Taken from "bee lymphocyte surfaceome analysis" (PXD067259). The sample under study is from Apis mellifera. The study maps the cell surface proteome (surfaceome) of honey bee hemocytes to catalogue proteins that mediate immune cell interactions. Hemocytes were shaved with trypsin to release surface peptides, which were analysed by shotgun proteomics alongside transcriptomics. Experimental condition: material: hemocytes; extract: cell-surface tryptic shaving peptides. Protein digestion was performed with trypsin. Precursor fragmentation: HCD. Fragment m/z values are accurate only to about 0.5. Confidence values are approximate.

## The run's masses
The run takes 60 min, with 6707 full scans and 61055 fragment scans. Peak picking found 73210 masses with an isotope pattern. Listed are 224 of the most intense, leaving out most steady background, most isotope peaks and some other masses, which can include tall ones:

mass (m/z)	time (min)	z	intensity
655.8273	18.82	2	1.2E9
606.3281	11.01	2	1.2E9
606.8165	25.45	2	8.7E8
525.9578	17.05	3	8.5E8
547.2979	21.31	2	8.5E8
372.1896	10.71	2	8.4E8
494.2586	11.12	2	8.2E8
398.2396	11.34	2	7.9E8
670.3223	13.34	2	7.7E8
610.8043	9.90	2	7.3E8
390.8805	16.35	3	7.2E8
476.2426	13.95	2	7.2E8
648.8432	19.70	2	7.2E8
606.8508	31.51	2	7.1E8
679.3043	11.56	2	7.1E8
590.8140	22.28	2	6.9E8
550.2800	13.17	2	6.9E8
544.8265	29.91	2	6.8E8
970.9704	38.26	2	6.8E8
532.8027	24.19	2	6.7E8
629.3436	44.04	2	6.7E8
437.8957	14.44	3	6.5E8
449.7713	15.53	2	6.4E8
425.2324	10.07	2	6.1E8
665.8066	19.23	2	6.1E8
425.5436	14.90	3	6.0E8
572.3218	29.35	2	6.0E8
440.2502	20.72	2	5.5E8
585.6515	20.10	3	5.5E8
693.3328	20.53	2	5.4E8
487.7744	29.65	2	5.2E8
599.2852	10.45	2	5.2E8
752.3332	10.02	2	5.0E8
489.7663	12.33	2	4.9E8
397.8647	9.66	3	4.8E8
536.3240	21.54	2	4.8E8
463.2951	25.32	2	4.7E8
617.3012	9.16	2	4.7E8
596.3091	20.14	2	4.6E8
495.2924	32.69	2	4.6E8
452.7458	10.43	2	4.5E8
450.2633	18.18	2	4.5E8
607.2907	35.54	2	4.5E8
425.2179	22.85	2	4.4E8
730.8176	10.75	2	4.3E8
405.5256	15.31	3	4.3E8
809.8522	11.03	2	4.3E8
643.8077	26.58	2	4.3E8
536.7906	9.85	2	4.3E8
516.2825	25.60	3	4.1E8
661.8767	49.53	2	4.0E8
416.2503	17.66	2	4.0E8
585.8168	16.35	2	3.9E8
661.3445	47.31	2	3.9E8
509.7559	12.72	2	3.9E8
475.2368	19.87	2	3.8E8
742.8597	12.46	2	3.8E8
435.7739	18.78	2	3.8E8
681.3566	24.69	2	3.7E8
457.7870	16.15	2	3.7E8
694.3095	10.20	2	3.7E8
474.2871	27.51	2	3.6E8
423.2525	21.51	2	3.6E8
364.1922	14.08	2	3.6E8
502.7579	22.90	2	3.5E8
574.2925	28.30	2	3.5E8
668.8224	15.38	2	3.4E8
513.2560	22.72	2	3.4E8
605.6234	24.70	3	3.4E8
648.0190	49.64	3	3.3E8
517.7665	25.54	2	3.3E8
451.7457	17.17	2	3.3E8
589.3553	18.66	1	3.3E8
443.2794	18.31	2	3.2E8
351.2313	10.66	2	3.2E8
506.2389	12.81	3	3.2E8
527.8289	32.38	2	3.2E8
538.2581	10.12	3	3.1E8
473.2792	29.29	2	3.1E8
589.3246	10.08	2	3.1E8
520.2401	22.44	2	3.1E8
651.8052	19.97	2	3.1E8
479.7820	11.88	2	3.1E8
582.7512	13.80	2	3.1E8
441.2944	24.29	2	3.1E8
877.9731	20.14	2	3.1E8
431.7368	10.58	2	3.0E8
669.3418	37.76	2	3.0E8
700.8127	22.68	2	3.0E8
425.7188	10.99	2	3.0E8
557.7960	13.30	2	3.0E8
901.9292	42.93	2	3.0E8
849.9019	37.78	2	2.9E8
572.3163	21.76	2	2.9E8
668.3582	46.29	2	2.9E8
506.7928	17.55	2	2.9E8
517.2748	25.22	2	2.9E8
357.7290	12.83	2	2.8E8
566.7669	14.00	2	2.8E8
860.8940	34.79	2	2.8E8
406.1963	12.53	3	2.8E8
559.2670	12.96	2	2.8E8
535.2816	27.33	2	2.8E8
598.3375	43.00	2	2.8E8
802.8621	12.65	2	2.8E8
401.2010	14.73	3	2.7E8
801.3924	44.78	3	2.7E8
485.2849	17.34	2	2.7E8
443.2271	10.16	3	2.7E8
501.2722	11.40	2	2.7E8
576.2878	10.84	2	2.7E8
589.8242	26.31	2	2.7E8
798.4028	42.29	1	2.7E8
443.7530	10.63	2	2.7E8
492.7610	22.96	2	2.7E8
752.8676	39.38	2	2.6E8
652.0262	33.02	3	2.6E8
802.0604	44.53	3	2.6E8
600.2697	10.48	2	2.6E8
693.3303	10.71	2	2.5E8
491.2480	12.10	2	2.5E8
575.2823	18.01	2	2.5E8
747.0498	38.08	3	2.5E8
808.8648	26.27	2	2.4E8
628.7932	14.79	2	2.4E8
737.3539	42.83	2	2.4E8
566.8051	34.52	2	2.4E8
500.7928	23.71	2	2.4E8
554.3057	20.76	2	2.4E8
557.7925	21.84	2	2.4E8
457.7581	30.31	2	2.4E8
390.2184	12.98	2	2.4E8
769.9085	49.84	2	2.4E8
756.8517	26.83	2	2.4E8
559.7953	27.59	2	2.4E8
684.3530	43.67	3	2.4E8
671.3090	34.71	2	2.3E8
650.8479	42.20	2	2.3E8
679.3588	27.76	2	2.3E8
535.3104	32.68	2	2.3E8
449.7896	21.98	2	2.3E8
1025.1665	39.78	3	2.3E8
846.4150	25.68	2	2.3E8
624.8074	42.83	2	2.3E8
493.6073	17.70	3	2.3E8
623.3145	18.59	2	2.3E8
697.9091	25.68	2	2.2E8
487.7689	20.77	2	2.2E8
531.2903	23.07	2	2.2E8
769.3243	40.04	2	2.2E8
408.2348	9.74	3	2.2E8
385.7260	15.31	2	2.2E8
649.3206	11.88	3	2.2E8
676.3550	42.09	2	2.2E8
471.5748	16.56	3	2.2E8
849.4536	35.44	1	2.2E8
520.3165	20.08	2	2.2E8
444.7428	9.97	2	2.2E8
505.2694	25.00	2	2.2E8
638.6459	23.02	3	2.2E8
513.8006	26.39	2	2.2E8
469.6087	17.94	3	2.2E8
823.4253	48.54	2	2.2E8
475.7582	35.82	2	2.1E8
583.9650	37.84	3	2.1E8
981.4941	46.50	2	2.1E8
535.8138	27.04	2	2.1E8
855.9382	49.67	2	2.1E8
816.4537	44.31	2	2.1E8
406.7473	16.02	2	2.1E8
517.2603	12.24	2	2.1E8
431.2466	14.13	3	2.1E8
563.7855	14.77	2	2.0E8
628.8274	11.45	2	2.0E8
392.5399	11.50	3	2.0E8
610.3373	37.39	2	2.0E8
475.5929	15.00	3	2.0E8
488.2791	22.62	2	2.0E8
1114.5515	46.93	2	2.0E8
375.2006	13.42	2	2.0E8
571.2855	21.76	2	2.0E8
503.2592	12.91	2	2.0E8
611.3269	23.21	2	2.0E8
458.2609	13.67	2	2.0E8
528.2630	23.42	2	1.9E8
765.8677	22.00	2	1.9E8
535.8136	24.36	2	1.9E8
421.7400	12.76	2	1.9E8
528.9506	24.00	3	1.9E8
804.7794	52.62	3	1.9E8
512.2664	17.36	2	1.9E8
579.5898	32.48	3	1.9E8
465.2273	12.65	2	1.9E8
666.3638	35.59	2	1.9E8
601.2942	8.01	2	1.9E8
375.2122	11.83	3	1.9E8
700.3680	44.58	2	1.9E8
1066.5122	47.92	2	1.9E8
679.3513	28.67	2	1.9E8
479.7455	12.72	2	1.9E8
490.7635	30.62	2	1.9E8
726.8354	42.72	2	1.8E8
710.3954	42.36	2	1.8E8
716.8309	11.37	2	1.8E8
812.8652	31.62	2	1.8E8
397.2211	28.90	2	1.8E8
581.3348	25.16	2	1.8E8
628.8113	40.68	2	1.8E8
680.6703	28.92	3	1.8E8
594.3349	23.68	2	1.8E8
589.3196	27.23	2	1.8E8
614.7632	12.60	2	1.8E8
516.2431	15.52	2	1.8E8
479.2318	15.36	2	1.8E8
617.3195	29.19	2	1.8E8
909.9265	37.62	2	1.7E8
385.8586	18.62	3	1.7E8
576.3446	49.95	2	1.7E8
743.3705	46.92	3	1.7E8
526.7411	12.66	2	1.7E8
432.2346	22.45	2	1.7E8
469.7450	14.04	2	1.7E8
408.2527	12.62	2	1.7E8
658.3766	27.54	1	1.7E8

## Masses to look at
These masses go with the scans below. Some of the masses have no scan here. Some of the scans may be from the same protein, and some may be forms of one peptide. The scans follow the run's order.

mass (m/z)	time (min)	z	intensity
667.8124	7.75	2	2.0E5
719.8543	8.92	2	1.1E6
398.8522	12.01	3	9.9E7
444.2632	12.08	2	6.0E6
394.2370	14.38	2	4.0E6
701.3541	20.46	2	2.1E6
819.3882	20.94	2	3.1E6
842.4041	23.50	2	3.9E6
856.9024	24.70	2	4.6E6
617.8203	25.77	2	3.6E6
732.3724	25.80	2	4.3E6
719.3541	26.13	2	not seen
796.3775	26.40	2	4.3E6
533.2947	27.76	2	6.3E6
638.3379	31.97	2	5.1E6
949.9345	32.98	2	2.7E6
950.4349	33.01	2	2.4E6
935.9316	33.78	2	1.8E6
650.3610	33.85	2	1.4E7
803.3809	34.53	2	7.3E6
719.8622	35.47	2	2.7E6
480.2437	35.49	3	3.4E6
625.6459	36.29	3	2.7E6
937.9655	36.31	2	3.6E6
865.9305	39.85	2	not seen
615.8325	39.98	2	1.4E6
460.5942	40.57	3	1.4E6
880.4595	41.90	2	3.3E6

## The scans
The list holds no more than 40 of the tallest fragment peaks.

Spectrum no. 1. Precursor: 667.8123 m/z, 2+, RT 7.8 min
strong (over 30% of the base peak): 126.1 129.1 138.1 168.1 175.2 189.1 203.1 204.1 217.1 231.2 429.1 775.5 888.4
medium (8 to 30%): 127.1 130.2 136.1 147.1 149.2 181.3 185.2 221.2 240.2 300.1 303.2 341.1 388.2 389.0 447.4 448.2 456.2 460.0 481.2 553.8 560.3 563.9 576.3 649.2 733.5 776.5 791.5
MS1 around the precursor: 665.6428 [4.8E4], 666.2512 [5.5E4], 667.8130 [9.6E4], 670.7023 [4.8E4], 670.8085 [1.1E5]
Peak annotations: {"775.5": "y6", "217.1": "b2", "888.4": "y7", "189.1": "a2", "175.2": "y1", "429.1": "b4-18", "388.2": "y6^2", "776.5": "y6 iso1", "303.2": "y2", "447.4": "b4", "560.3": "y4 or b5", "300.1": "b3-18"}
Likeliest peptide: SETEISQQEQR, probability 99%
From: Uncharacterized protein LOC725305 (725305, A0A7M7H2T7)

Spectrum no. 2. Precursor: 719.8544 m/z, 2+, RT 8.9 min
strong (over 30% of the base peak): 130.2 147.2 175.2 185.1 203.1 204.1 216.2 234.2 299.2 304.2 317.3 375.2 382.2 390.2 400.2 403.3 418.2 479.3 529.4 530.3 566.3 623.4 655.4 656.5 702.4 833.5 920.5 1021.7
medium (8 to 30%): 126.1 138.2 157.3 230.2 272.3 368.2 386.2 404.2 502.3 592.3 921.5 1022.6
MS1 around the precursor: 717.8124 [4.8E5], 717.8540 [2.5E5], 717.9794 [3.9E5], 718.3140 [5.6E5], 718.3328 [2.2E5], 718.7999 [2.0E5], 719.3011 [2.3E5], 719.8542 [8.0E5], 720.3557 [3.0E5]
Peak annotations: {"1021.7": "y11", "175.2": "a2", "920.5": "y10", "203.1": "b2", "234.2": "y2", "147.2": "y1", "400.2": "b4-18", "418.2": "b4", "833.5": "y9", "185.1": "b2-18", "623.4": "y7", "479.3": "y5", "566.3": "y6", "1022.6": "y11 iso1", "502.3": "b5-17 or y11-18^2", "272.3": "b3-18", "921.5": "y10 iso1"}
Likeliest peptide: TTSQTSIPGSGTSSK, probability 99%
From: MOG interacting and ectopic P-granules protein 1 (LOC409717, A0A7M7GXU6)

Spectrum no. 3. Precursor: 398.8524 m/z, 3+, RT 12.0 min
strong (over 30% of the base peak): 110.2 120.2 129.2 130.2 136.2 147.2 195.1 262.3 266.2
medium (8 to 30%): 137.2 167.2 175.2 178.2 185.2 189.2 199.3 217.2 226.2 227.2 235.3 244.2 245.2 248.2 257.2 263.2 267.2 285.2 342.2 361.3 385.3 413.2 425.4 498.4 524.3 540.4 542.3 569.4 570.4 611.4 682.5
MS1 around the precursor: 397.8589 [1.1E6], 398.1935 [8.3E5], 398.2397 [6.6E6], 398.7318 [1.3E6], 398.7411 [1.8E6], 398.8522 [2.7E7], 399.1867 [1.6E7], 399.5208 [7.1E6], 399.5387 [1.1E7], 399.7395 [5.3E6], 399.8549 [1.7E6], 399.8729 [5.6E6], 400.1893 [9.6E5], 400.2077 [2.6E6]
Peak annotations: none
Likeliest peptide: unidentified

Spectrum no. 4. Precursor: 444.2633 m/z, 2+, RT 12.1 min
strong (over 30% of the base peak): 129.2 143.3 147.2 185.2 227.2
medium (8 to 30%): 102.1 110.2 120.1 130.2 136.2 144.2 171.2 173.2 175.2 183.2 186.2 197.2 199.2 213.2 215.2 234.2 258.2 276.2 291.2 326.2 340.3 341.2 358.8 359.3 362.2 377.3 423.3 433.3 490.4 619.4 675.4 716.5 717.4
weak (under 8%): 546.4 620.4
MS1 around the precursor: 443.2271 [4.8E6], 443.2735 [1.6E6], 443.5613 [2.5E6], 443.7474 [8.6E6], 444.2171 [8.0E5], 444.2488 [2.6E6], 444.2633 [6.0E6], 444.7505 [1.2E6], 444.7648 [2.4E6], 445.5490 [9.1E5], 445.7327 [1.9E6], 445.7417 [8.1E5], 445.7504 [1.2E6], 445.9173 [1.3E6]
Peak annotations: {"185.2": "a2", "147.2": "y1", "129.2": "y1-18", "675.4": "y7", "213.2": "b2", "433.3": "y5", "291.2": "y3", "234.2": "y2", "362.2": "y4", "546.4": "y6"}
Likeliest peptide: LVEIAAGSK, probability 99%
From: MOG interacting and ectopic P-granules protein 1 (LOC409717, A0A7M7GXU6)

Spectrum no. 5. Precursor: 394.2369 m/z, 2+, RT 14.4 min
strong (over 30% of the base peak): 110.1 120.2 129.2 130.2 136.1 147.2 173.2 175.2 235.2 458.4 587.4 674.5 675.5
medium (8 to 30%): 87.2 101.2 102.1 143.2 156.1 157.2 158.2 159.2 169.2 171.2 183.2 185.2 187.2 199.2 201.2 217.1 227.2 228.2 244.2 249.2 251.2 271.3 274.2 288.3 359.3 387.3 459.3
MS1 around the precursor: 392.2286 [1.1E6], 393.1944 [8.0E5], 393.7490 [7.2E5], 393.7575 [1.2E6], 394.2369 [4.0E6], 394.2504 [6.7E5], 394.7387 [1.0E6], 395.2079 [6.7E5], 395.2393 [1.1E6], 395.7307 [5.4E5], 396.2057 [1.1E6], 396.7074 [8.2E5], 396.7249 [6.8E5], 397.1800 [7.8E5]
Peak annotations: {"674.5": "y6", "175.2": "y1", "458.4": "y4", "173.2": "a2", "675.5": "y6 iso1", "587.4": "y5", "271.3": "y2-17", "201.2": "b2", "183.2": "b2-18", "158.2": "y1-17", "288.3": "y2", "359.3": "a4", "459.3": "y4 iso1", "387.3": "b4"}
Likeliest peptide: ISEGILR, probability 99%
From: D-2-hydroxyglutarate dehydrogenase, mitochondrial (LOC726115, A0A7M7GZL2)

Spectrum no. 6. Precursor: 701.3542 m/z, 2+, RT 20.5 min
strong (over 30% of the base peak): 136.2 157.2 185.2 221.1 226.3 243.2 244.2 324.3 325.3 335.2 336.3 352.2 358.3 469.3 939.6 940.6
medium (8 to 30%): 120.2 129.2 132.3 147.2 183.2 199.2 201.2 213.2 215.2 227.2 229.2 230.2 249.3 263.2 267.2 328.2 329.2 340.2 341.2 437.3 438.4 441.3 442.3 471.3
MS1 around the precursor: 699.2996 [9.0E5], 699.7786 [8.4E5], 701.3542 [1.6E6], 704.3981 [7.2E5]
Peak annotations: {"244.2": "y2", "939.6": "y8", "358.3": "y3", "335.2": "b3", "940.6": "y8 iso1", "221.1": "b2", "226.3": "y2-18", "147.2": "y1", "129.2": "y1-18", "471.3": "y4", "340.2": "y3-18"}
Likeliest peptide: YGNQPLEEINPK, probability 99%
From: Uncharacterized protein LOC409648 (409648, A0A7M7R5H5)

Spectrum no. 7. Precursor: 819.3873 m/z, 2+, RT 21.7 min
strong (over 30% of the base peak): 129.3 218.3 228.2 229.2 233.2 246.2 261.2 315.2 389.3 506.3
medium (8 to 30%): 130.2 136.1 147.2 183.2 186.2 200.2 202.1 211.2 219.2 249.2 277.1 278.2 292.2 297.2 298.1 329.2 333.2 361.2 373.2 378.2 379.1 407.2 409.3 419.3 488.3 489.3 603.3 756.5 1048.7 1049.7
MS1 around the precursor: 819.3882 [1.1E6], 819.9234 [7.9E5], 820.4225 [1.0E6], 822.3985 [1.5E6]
Peak annotations: none
Likeliest peptide: no confident match

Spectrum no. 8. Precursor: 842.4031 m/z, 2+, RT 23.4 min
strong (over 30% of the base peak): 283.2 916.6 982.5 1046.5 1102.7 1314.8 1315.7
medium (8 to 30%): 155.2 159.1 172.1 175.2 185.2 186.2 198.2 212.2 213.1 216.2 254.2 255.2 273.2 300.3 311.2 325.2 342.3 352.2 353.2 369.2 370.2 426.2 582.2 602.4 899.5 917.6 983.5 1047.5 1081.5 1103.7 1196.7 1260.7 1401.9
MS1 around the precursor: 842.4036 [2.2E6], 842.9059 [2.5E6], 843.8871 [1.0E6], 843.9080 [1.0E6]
Peak annotations: none
Likeliest peptide: not identified

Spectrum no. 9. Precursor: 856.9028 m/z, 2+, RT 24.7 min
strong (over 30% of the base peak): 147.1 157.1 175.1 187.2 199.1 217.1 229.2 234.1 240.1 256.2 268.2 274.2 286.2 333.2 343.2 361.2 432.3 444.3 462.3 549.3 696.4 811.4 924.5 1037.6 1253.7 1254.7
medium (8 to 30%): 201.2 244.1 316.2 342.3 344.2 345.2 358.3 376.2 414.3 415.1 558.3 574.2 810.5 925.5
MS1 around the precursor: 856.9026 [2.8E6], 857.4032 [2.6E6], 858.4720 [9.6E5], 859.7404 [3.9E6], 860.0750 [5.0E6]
Peak annotations: {"343.2": "b4-18", "234.1": "y2", "549.3": "y5", "175.1": "b2", "1253.7": "y11", "286.2": "b3-18", "147.1": "y1 or a2", "157.1": "b2-18", "1254.7": "y11 iso1", "361.2": "b4", "333.2": "y3", "924.5": "y8", "462.3": "y4", "1037.6": "y9", "696.4": "y6", "925.5": "y8 iso1", "316.2": "y3-17", "810.5": "y7"}
Likeliest peptide: SSEGVSEINNFSEVSK, probability 99%
From: MOG interacting and ectopic P-granules protein 1 (LOC409717, A0A7M7GXU6)

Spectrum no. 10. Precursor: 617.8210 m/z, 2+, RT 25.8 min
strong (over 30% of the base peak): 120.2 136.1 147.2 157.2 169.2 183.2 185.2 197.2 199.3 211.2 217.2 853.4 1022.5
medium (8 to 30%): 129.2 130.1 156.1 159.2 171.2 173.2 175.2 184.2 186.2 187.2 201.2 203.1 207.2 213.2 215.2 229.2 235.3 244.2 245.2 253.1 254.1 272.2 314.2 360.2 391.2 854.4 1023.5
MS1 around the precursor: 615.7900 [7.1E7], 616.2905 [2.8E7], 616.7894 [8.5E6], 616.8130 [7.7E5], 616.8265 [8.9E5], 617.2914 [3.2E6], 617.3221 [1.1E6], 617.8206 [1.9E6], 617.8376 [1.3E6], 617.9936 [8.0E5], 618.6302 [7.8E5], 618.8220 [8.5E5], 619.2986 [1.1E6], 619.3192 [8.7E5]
Peak annotations: {"185.2": "a2", "120.2": "immonium F", "147.2": "y1", "1022.5": "y9", "213.2": "b2", "129.2": "y1-18", "1023.5": "y9 iso1", "360.2": "y3", "229.2": "y2-17"}
Likeliest peptide: IVGDVDFENVK, probability 30%
From: methenyltetrahydrofolate cyclohydrolase (551667, A0A7M7GW90), if the peptide is right

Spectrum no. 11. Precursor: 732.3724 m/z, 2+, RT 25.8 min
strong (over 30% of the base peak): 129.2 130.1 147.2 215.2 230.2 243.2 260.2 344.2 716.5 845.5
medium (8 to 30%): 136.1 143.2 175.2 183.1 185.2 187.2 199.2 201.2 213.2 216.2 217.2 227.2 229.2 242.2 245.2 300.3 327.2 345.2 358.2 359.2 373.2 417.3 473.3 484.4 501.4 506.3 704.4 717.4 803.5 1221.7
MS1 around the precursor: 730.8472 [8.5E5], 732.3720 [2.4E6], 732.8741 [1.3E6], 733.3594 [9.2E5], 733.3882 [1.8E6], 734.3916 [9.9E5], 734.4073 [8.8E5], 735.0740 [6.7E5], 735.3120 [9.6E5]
Peak annotations: {"215.2": "a2", "243.2": "b2", "147.2": "y1", "716.5": "y6", "129.2": "y1-18", "845.5": "y7", "260.2": "y2", "373.2": "y3", "358.2": "b3", "1221.7": "y10", "717.4": "y6 iso1", "484.4": "y4-17", "242.2": "y2-18", "501.4": "y4"}
Likeliest peptide: IEDNFESQQIIK, probability 99%
From: Sarcolemmal membrane-associated protein (413046, A0A7M7GAM3)

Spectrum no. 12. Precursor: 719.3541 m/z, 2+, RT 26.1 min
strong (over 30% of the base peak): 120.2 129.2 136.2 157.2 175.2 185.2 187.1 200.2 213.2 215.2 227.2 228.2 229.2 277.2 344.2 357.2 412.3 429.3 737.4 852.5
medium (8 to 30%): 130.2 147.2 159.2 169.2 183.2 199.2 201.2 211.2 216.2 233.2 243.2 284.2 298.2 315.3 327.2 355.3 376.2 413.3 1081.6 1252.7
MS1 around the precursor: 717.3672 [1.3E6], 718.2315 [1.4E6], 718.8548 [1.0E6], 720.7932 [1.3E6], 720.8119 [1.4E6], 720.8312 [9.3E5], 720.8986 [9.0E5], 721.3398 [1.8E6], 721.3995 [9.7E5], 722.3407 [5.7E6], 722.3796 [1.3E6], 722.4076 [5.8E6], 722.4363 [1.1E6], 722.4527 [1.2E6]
Peak annotations: {"412.3": "y4", "200.2": "a2", "228.2": "b2", "129.2": "y1-18", "357.2": "b3", "147.2": "y1", "298.2": "y3-17", "211.2": "b2-17", "355.3": "y6-18^2", "413.3": "y4 iso1", "315.3": "y3", "159.2": "immonium W", "1081.6": "y10"}
Likeliest peptide: NLEPAADWEPPAK, probability 90%
From: MOG interacting and ectopic P-granules protein 1 (LOC409717, A0A7M7GXU6)

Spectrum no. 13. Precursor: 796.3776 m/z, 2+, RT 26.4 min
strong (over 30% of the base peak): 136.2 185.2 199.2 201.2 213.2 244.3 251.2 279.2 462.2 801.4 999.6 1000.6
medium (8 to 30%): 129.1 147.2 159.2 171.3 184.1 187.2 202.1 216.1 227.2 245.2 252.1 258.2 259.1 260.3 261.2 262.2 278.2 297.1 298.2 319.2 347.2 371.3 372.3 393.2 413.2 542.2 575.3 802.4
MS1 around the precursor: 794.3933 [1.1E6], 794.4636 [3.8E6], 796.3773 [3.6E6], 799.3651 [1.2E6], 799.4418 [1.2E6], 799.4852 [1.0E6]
Peak annotations: {"999.6": "y9", "251.2": "a2", "801.4": "y7", "279.2": "b2", "462.2": "b4-18", "1000.6": "y9 iso1", "136.2": "immonium Y", "129.1": "y1-18", "147.2": "y1", "393.2": "b3", "371.3": "y3-18", "802.4": "y7 iso1", "575.3": "y5 or b5-18", "260.3": "y2"}
Likeliest peptide: DYNSLPTPEGEELK, probability 99%
From: UTP--glucose-1-phosphate uridylyltransferase (412069, A0A7M7GWK7)

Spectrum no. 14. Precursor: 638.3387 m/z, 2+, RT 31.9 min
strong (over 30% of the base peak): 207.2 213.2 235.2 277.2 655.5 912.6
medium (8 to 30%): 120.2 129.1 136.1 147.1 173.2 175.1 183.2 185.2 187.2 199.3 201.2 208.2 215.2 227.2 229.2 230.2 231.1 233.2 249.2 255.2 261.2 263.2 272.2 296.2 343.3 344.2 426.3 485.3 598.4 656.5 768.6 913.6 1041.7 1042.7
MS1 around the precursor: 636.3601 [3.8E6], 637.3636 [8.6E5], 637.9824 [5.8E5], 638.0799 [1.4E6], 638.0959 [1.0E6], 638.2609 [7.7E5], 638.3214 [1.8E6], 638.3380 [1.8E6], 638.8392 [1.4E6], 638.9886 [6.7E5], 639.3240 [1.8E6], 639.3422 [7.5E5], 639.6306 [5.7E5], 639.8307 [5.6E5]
Peak annotations: {"207.2": "a2", "655.5": "y6", "235.2": "b2", "912.6": "y9", "120.2": "immonium F", "1041.7": "y10", "272.2": "y2", "255.2": "y2-17", "768.6": "y7", "656.5": "y6 iso1", "913.6": "y9 iso1", "485.3": "y4", "175.1": "y1", "1042.7": "y10 iso1", "598.4": "y5"}
Likeliest peptide: SFEGSIGINVPR, probability 99%
From: UTP--glucose-1-phosphate uridylyltransferase (412069, A0A7M7GWK7)

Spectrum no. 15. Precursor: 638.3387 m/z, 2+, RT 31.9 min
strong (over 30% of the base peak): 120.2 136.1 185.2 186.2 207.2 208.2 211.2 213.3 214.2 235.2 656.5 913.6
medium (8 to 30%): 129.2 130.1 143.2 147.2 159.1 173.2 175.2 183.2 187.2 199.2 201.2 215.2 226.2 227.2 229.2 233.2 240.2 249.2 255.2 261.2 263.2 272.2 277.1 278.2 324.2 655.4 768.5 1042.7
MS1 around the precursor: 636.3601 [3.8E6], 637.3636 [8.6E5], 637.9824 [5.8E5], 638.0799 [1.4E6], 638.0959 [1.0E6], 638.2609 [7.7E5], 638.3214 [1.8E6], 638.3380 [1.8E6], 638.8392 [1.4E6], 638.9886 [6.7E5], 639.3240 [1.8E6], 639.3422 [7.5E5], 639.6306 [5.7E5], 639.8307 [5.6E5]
The same precursor as scan 14 and at about the same time. Recurring here: scan 14's b2, y1, y2, y6 and y7.
Peak annotations: {"207.2": "a2", "120.2": "immonium F", "235.2": "b2", "655.4": "y6", "272.2": "y2", "175.2": "y1", "255.2": "y2-17", "768.5": "y7"}
Likeliest peptide: SFEGSIGINVPR, probability 90%
From: UTP--glucose-1-phosphate uridylyltransferase (412069, A0A7M7GWK7)

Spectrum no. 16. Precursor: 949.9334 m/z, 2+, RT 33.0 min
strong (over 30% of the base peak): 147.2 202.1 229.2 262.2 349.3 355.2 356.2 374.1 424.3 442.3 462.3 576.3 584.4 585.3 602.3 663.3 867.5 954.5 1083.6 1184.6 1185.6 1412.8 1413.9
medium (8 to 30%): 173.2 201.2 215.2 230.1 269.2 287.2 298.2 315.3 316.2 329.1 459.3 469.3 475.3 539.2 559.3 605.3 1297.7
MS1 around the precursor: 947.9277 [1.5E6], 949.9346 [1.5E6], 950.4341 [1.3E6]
Peak annotations: {"1184.6": "y11", "349.3": "y3", "954.5": "y9", "663.3": "y6", "356.2": "b4-18", "374.1": "b4", "867.5": "y8", "1412.8": "y13", "1185.6": "y11 iso1", "462.3": "y4", "576.3": "y5", "262.2": "y2", "1083.6": "y10", "585.3": "b6-17", "1413.9": "y13 iso1", "147.2": "y1", "602.3": "b6", "584.4": "b6-18", "559.3": "y5-17", "173.2": "b2", "269.2": "b3-18", "459.3": "a5", "287.2": "b3", "469.3": "b5-18", "1297.7": "y12"}
Likeliest peptide: GDNSLDITESGFSNISDK, probability 99%
From: MOG interacting and ectopic P-granules protein 1 (LOC409717, A0A7M7GXU6)

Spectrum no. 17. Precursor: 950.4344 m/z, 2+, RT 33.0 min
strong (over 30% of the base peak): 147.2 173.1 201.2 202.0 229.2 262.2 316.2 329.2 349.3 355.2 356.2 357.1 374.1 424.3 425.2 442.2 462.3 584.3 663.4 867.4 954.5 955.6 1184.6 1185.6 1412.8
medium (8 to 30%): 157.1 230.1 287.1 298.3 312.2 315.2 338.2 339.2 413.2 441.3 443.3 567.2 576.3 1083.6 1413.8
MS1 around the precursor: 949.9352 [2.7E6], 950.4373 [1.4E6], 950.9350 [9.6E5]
Peak annotations: {"349.3": "y3", "1184.6": "y11", "954.5": "y9", "1185.6": "y11 iso1", "374.1": "b4", "462.3": "y4", "356.2": "b4-18", "663.4": "y6", "867.4": "y8", "173.1": "b2", "1412.8": "y13", "262.2": "y2", "147.2": "y1", "955.6": "y9 iso1", "584.3": "b6-18", "576.3": "y5", "1413.8": "y13 iso1", "1083.6": "y10", "287.1": "b3"}
Likeliest peptide: GDNSLDITESGFSNISDK via the M+1 peak, probability 99%
From: MOG interacting and ectopic P-granules protein 1 (LOC409717, A0A7M7GXU6)

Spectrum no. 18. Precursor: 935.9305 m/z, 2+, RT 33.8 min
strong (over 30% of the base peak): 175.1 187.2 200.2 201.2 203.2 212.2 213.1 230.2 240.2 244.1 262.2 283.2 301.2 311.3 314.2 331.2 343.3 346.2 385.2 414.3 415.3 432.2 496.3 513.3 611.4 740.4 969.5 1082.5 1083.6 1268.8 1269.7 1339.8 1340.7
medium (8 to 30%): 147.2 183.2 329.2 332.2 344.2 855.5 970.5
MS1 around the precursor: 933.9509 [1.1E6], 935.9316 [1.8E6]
Peak annotations: {"414.3": "b4-18", "496.3": "y4", "1339.8": "y12", "1340.7": "y12 iso1", "331.2": "b3", "1082.5": "y9", "175.1": "a2", "969.5": "y8", "1268.8": "y11", "203.2": "b2", "1269.7": "y11 iso1", "611.4": "y5", "1083.6": "y9 iso1", "432.2": "b4", "415.3": "b4-18 iso1", "262.2": "y2", "314.2": "b3-17", "513.3": "b5-18", "740.4": "y6", "147.2": "y1", "855.5": "y7", "970.5": "y8 iso1"}
Likeliest peptide: MAQTVASVINDEDSFDK via the M+1 peak, probability 99%
From: Peroxin-19 (100578522, A0A7M7GIF9)

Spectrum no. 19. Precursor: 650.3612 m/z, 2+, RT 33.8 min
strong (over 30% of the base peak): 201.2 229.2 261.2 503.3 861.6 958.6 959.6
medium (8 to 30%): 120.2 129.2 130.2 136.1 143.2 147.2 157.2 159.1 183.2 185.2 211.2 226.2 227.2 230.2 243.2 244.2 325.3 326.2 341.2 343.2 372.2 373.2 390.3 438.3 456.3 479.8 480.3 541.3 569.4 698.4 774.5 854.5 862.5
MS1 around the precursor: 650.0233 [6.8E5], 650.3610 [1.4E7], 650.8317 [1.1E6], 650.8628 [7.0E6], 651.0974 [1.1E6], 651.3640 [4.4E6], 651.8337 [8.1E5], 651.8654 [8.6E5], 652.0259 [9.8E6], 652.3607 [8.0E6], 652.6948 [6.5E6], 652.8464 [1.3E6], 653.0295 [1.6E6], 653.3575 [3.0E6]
Peak annotations: {"229.2": "b2", "958.6": "y9", "201.2": "a2", "861.6": "y8", "959.6": "y9 iso1", "261.2": "y2", "503.3": "y4", "774.5": "y7", "129.2": "y1-18", "147.2": "y1", "862.5": "y8 iso1", "479.8": "y9^2", "390.3": "y3", "372.2": "y3-18", "243.2": "y2-18", "211.2": "b2-18"}
Likeliest peptide: IDLPSGTILENK, probability 99%
From: UTP--glucose-1-phosphate uridylyltransferase (412069, A0A7M7GWK7)

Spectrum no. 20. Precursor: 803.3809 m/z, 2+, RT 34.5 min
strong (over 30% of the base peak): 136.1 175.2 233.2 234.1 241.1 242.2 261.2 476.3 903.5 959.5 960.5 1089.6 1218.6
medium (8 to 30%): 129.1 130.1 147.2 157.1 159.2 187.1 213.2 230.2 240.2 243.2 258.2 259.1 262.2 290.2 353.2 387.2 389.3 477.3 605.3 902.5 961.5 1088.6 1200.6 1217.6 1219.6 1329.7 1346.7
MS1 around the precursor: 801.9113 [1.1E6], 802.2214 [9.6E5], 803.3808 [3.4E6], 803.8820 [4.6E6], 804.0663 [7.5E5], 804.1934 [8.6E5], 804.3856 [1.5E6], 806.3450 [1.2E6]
Peak annotations: {"233.2": "a2", "175.2": "y1", "959.5": "y8", "261.2": "b2", "476.3": "y3", "902.5": "y7", "389.3": "b3", "1088.6": "y9", "290.2": "y2", "605.3": "y4", "159.2": "immonium W", "1217.6": "y10", "157.1": "y1-18", "1200.6": "y10-17"}
Likeliest peptide: FLQEEGPSLEWDR, probability 99%
From: UTP--glucose-1-phosphate uridylyltransferase (412069, A0A7M7GWK7)

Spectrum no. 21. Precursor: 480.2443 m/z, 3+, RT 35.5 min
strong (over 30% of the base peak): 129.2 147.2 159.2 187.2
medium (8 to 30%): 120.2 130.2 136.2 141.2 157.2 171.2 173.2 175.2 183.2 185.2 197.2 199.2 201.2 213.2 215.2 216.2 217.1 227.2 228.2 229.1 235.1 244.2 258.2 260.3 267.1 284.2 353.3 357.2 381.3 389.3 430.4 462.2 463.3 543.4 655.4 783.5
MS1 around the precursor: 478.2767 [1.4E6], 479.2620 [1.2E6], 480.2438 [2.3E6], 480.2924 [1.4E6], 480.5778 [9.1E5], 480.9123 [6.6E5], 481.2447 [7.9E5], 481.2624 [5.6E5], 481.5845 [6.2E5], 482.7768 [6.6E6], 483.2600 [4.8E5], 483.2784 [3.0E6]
Peak annotations: {"159.2": "a2", "187.2": "b2", "147.2": "y1", "129.2": "y1-18", "543.4": "b5", "389.3": "y3", "783.5": "y6", "655.4": "y5", "258.2": "y2-18"}
Likeliest peptide: DALNELQHELEK, probability 99%
From: UTP--glucose-1-phosphate uridylyltransferase (412069, A0A7M7GWK7)

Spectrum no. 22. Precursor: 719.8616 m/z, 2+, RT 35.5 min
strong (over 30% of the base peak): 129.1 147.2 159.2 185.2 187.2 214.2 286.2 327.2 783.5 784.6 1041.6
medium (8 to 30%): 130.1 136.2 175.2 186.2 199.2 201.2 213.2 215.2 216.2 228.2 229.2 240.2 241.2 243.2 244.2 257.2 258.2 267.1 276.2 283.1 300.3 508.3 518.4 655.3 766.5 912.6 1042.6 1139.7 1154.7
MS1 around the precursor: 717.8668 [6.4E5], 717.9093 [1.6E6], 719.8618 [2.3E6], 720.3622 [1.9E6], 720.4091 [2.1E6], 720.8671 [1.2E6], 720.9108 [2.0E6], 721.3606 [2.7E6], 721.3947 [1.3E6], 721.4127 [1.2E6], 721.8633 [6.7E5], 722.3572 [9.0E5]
The same neutral mass as scan 21, in a different charge state and at about the same time. Shared peaks include scan 21's b2, y1, y5 and y6.
Peak annotations: {"783.5": "y6", "187.2": "b2", "159.2": "a2", "147.2": "y1", "129.1": "y1-18", "258.2": "y2-18", "655.3": "y5", "766.5": "b7-18 or y6-17", "276.2": "y2", "300.3": "b3", "518.4": "y4", "1139.7": "y9"}
Likeliest peptide: DALNELQHELEK, probability 99%
From: UTP--glucose-1-phosphate uridylyltransferase (412069, A0A7M7GWK7)

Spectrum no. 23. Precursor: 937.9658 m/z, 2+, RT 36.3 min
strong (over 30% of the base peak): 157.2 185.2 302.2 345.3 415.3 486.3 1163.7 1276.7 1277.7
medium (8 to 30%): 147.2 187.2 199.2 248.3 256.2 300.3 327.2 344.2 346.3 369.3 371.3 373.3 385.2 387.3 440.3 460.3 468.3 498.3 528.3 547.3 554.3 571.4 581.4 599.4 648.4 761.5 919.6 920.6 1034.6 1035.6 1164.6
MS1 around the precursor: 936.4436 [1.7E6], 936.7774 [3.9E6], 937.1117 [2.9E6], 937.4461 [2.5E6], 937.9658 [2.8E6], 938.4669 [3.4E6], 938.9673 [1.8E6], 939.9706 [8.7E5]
Peak annotations: {"345.3": "y3", "185.2": "b2", "157.2": "a2", "486.3": "b5", "1163.7": "y11", "1276.7": "y12", "1277.7": "y12 iso1", "1164.6": "y11 iso1", "648.4": "y6", "919.6": "y9", "1034.6": "y10", "599.4": "b6", "547.3": "y5", "468.3": "b5-18", "460.3": "y4", "256.2": "b3", "371.3": "b4", "571.4": "a6", "920.6": "y9 iso1", "248.3": "y2", "1035.6": "y10 iso1", "761.5": "y7", "147.2": "y1", "327.2": "y3-18", "581.4": "b6-18"}
Likeliest peptide: ALADDIIEDGTLTSDPTK, probability 99%
From: D-2-hydroxyglutarate dehydrogenase, mitochondrial (LOC726115, A0A7M7GZL2)

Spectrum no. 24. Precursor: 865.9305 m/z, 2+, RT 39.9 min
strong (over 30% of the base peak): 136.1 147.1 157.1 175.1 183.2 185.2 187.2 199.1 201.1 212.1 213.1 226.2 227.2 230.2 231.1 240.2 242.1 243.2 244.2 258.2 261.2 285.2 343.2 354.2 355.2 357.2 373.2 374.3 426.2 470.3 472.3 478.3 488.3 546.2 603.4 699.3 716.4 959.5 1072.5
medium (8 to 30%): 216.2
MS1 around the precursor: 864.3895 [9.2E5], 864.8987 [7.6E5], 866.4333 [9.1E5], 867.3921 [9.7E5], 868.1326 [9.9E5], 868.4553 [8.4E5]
Peak annotations: {"261.2": "y2", "147.1": "y1 or a2", "603.4": "y5", "488.3": "y4", "374.3": "y3", "546.2": "b5", "175.1": "b2", "470.3": "y4-18", "716.4": "y6", "959.5": "y8", "157.1": "b2-18", "1072.5": "y9", "216.2": "b4^2"}
Likeliest peptide: SSQQDIINEIDNLNK, probability 99%
From: methenyltetrahydrofolate cyclohydrolase (551667, A0A7M7GW90)

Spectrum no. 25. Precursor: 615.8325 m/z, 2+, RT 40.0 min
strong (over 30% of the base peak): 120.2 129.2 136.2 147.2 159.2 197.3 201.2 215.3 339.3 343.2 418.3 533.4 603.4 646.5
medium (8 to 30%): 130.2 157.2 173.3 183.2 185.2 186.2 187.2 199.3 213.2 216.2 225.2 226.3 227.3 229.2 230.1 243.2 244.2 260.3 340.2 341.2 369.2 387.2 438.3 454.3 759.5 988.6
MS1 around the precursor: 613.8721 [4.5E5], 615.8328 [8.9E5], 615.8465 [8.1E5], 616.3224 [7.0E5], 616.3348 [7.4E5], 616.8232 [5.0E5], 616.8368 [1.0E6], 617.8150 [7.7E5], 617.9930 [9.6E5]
Peak annotations: {"215.3": "a2", "646.5": "y6", "129.2": "y1-18", "339.3": "b3-18", "533.4": "y5", "147.2": "y1", "418.3": "y4", "454.3": "b4-18", "260.3": "y2", "225.2": "b2-18", "759.5": "y7", "988.6": "y9", "243.2": "b2"}
Likeliest peptide: ELNDLLDSALK, probability 99%
From: Peroxin-19 (100578522, A0A7M7GIF9)

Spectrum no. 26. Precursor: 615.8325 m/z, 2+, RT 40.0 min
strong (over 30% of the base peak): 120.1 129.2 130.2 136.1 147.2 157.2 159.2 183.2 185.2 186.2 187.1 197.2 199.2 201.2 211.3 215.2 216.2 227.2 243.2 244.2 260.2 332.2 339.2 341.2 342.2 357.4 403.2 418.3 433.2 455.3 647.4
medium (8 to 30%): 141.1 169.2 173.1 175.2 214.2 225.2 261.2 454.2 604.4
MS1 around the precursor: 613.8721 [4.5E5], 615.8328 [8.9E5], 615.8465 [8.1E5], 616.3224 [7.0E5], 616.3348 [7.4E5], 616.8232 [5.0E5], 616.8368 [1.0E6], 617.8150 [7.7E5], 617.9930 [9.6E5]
Same precursor as scan 25 and at about the same time. Shared peaks include that scan's b2, y1, y2 and y4.
Peak annotations: {"215.2": "a2", "129.2": "y1-18", "147.2": "y1", "243.2": "b2", "339.2": "b3-18", "260.2": "y2", "455.3": "b4-17", "357.4": "b3", "418.3": "y4", "225.2": "b2-18", "454.2": "b4-18"}
Likeliest peptide: ELNDLLDSALK, probability 90%
From: Peroxin-19 (100578522, A0A7M7GIF9)

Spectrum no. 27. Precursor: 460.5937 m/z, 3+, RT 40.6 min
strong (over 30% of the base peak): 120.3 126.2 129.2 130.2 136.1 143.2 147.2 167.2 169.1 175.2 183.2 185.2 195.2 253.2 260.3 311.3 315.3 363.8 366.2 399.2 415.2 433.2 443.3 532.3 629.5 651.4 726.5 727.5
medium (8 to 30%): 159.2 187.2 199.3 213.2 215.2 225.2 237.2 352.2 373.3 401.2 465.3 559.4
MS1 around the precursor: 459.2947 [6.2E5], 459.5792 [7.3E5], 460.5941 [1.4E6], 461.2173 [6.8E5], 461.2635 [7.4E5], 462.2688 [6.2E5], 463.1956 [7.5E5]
Peak annotations: {"147.2": "y1", "260.3": "y2", "187.2": "b2", "559.4": "y4", "159.2": "immonium W", "373.3": "y3"}
Likeliest peptide: EGAVLDHVWLIK, probability 90%
From: Purple acid phosphatase (413429, A0A7M7TFG9)

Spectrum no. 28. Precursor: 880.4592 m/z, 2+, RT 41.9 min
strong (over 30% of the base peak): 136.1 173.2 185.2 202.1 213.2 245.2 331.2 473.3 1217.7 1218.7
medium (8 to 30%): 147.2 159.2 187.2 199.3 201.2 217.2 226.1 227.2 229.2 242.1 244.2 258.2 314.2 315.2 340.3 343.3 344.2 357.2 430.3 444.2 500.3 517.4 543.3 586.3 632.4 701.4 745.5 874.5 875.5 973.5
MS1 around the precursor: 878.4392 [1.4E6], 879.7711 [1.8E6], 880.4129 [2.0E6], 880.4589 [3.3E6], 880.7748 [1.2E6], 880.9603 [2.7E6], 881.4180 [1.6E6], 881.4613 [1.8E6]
Peak annotations: {"185.2": "a2", "1217.7": "y10", "213.2": "b2", "1218.7": "y10 iso1", "517.4": "y4", "745.5": "y6", "874.5": "y7", "632.4": "y5", "147.2": "y1", "973.5": "y8", "258.2": "y2-18", "500.3": "y4-17", "875.5": "y7 iso1", "543.3": "b5"}
Likeliest peptide: IVSNEPFVEIDQLEK, probability 99%
From: Sarcolemmal membrane-associated protein (413046, A0A7M7GAM3)

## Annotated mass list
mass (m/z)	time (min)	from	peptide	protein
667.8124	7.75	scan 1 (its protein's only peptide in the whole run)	SETEISQQEQR	Uncharacterized protein LOC725305 (A0A7M7H2T7) (rests on one peptide)
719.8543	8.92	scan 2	TTSQTSIPGSGTSSK	MOG interacting and ectopic P-granules protein 1 (A0A7M7GXU6)
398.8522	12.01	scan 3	not assigned	-
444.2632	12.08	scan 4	LVEIAAGSK	MOG interacting and ectopic P-granules protein 1 (A0A7M7GXU6)
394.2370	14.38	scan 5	ISEGILR	D-2-hydroxyglutarate dehydrogenase, mitochondrial (A0A7M7GZL2)
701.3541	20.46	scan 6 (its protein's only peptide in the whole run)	YGNQPLEEINPK	Uncharacterized protein LOC409648 (A0A7M7R5H5) (rests on one peptide)
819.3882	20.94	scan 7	not assigned	-
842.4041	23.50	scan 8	not assigned	-
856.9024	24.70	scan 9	SSEGVSEINNFSEVSK	MOG interacting and ectopic P-granules protein 1 (A0A7M7GXU6)
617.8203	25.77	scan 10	IVGDVDFENVK (only a guess)	methenyltetrahydrofolate cyclohydrolase (A0A7M7GW90), if the peptide is right
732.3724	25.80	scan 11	IEDNFESQQIIK	Sarcolemmal membrane-associated protein (A0A7M7GAM3)
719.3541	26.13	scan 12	NLEPAADWEPPAK	MOG interacting and ectopic P-granules protein 1 (A0A7M7GXU6)
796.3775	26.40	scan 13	DYNSLPTPEGEELK	UTP--glucose-1-phosphate uridylyltransferase (A0A7M7GWK7)
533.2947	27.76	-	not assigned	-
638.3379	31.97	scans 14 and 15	SFEGSIGINVPR	UTP--glucose-1-phosphate uridylyltransferase (A0A7M7GWK7)
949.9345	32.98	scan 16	GDNSLDITESGFSNISDK	MOG interacting and ectopic P-granules protein 1 (A0A7M7GXU6)
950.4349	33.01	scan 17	GDNSLDITESGFSNISDK via the M+1 peak	MOG interacting and ectopic P-granules protein 1 (A0A7M7GXU6)
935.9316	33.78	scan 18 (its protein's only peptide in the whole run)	MAQTVASVINDEDSFDK via the M+1 peak	Peroxin-19 (A0A7M7GIF9) (rests on one peptide)
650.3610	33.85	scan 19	IDLPSGTILENK	UTP--glucose-1-phosphate uridylyltransferase (A0A7M7GWK7)
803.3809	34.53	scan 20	FLQEEGPSLEWDR	UTP--glucose-1-phosphate uridylyltransferase (A0A7M7GWK7)
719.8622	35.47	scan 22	DALNELQHELEK	UTP--glucose-1-phosphate uridylyltransferase (A0A7M7GWK7)
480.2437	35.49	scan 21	DALNELQHELEK	UTP--glucose-1-phosphate uridylyltransferase (A0A7M7GWK7)
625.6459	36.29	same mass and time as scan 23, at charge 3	ALADDIIEDGTLTSDPTK	D-2-hydroxyglutarate dehydrogenase, mitochondrial (A0A7M7GZL2)
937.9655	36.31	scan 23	ALADDIIEDGTLTSDPTK	D-2-hydroxyglutarate dehydrogenase, mitochondrial (A0A7M7GZL2)
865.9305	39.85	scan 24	SSQQDIINEIDNLNK	methenyltetrahydrofolate cyclohydrolase (A0A7M7GW90)
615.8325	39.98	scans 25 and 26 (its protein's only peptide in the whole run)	ELNDLLDSALK	Peroxin-19 (A0A7M7GIF9) (rests on one peptide)
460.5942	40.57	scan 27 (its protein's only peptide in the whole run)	EGAVLDHVWLIK	Purple acid phosphatase (A0A7M7TFG9) (rests on one peptide)
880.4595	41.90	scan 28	IVSNEPFVEIDQLEK	Sarcolemmal membrane-associated protein (A0A7M7GAM3)

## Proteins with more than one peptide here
- Scans 2, 4, 9, 12, 16 and 17: 5 peptides of MOG interacting and ectopic P-granules protein 1 (LOC409717, A0A7M7GXU6). These scans cover residues 137-152, 352-360, 548-565, 743-755 and 926-940 of its 1138 residues.
- Scans 5 and 23: 2 peptides of D-2-hydroxyglutarate dehydrogenase, mitochondrial (LOC726115, A0A7M7GZL2). These scans cover residues 344-361 and 372-378 of its 504 residues.
- Scans 11 and 28: 2 peptides of Sarcolemmal membrane-associated protein (413046, A0A7M7GAM3). These scans cover residues 609-623 and 682-693 of its 795 residues.
- Scans 13, 14, 15, 19, 20, 21 and 22: 5 peptides of UTP--glucose-1-phosphate uridylyltransferase (412069, A0A7M7GWK7). These scans cover residues 33-44, 71-83, 94-107, 382-393 and 491-502 of its 513 residues.
- Scans 18, 25 and 26: 2 peptides of Peroxin-19 (100578522, A0A7M7GIF9). These scans cover residues 14-24 and 94-110 of its 288 residues.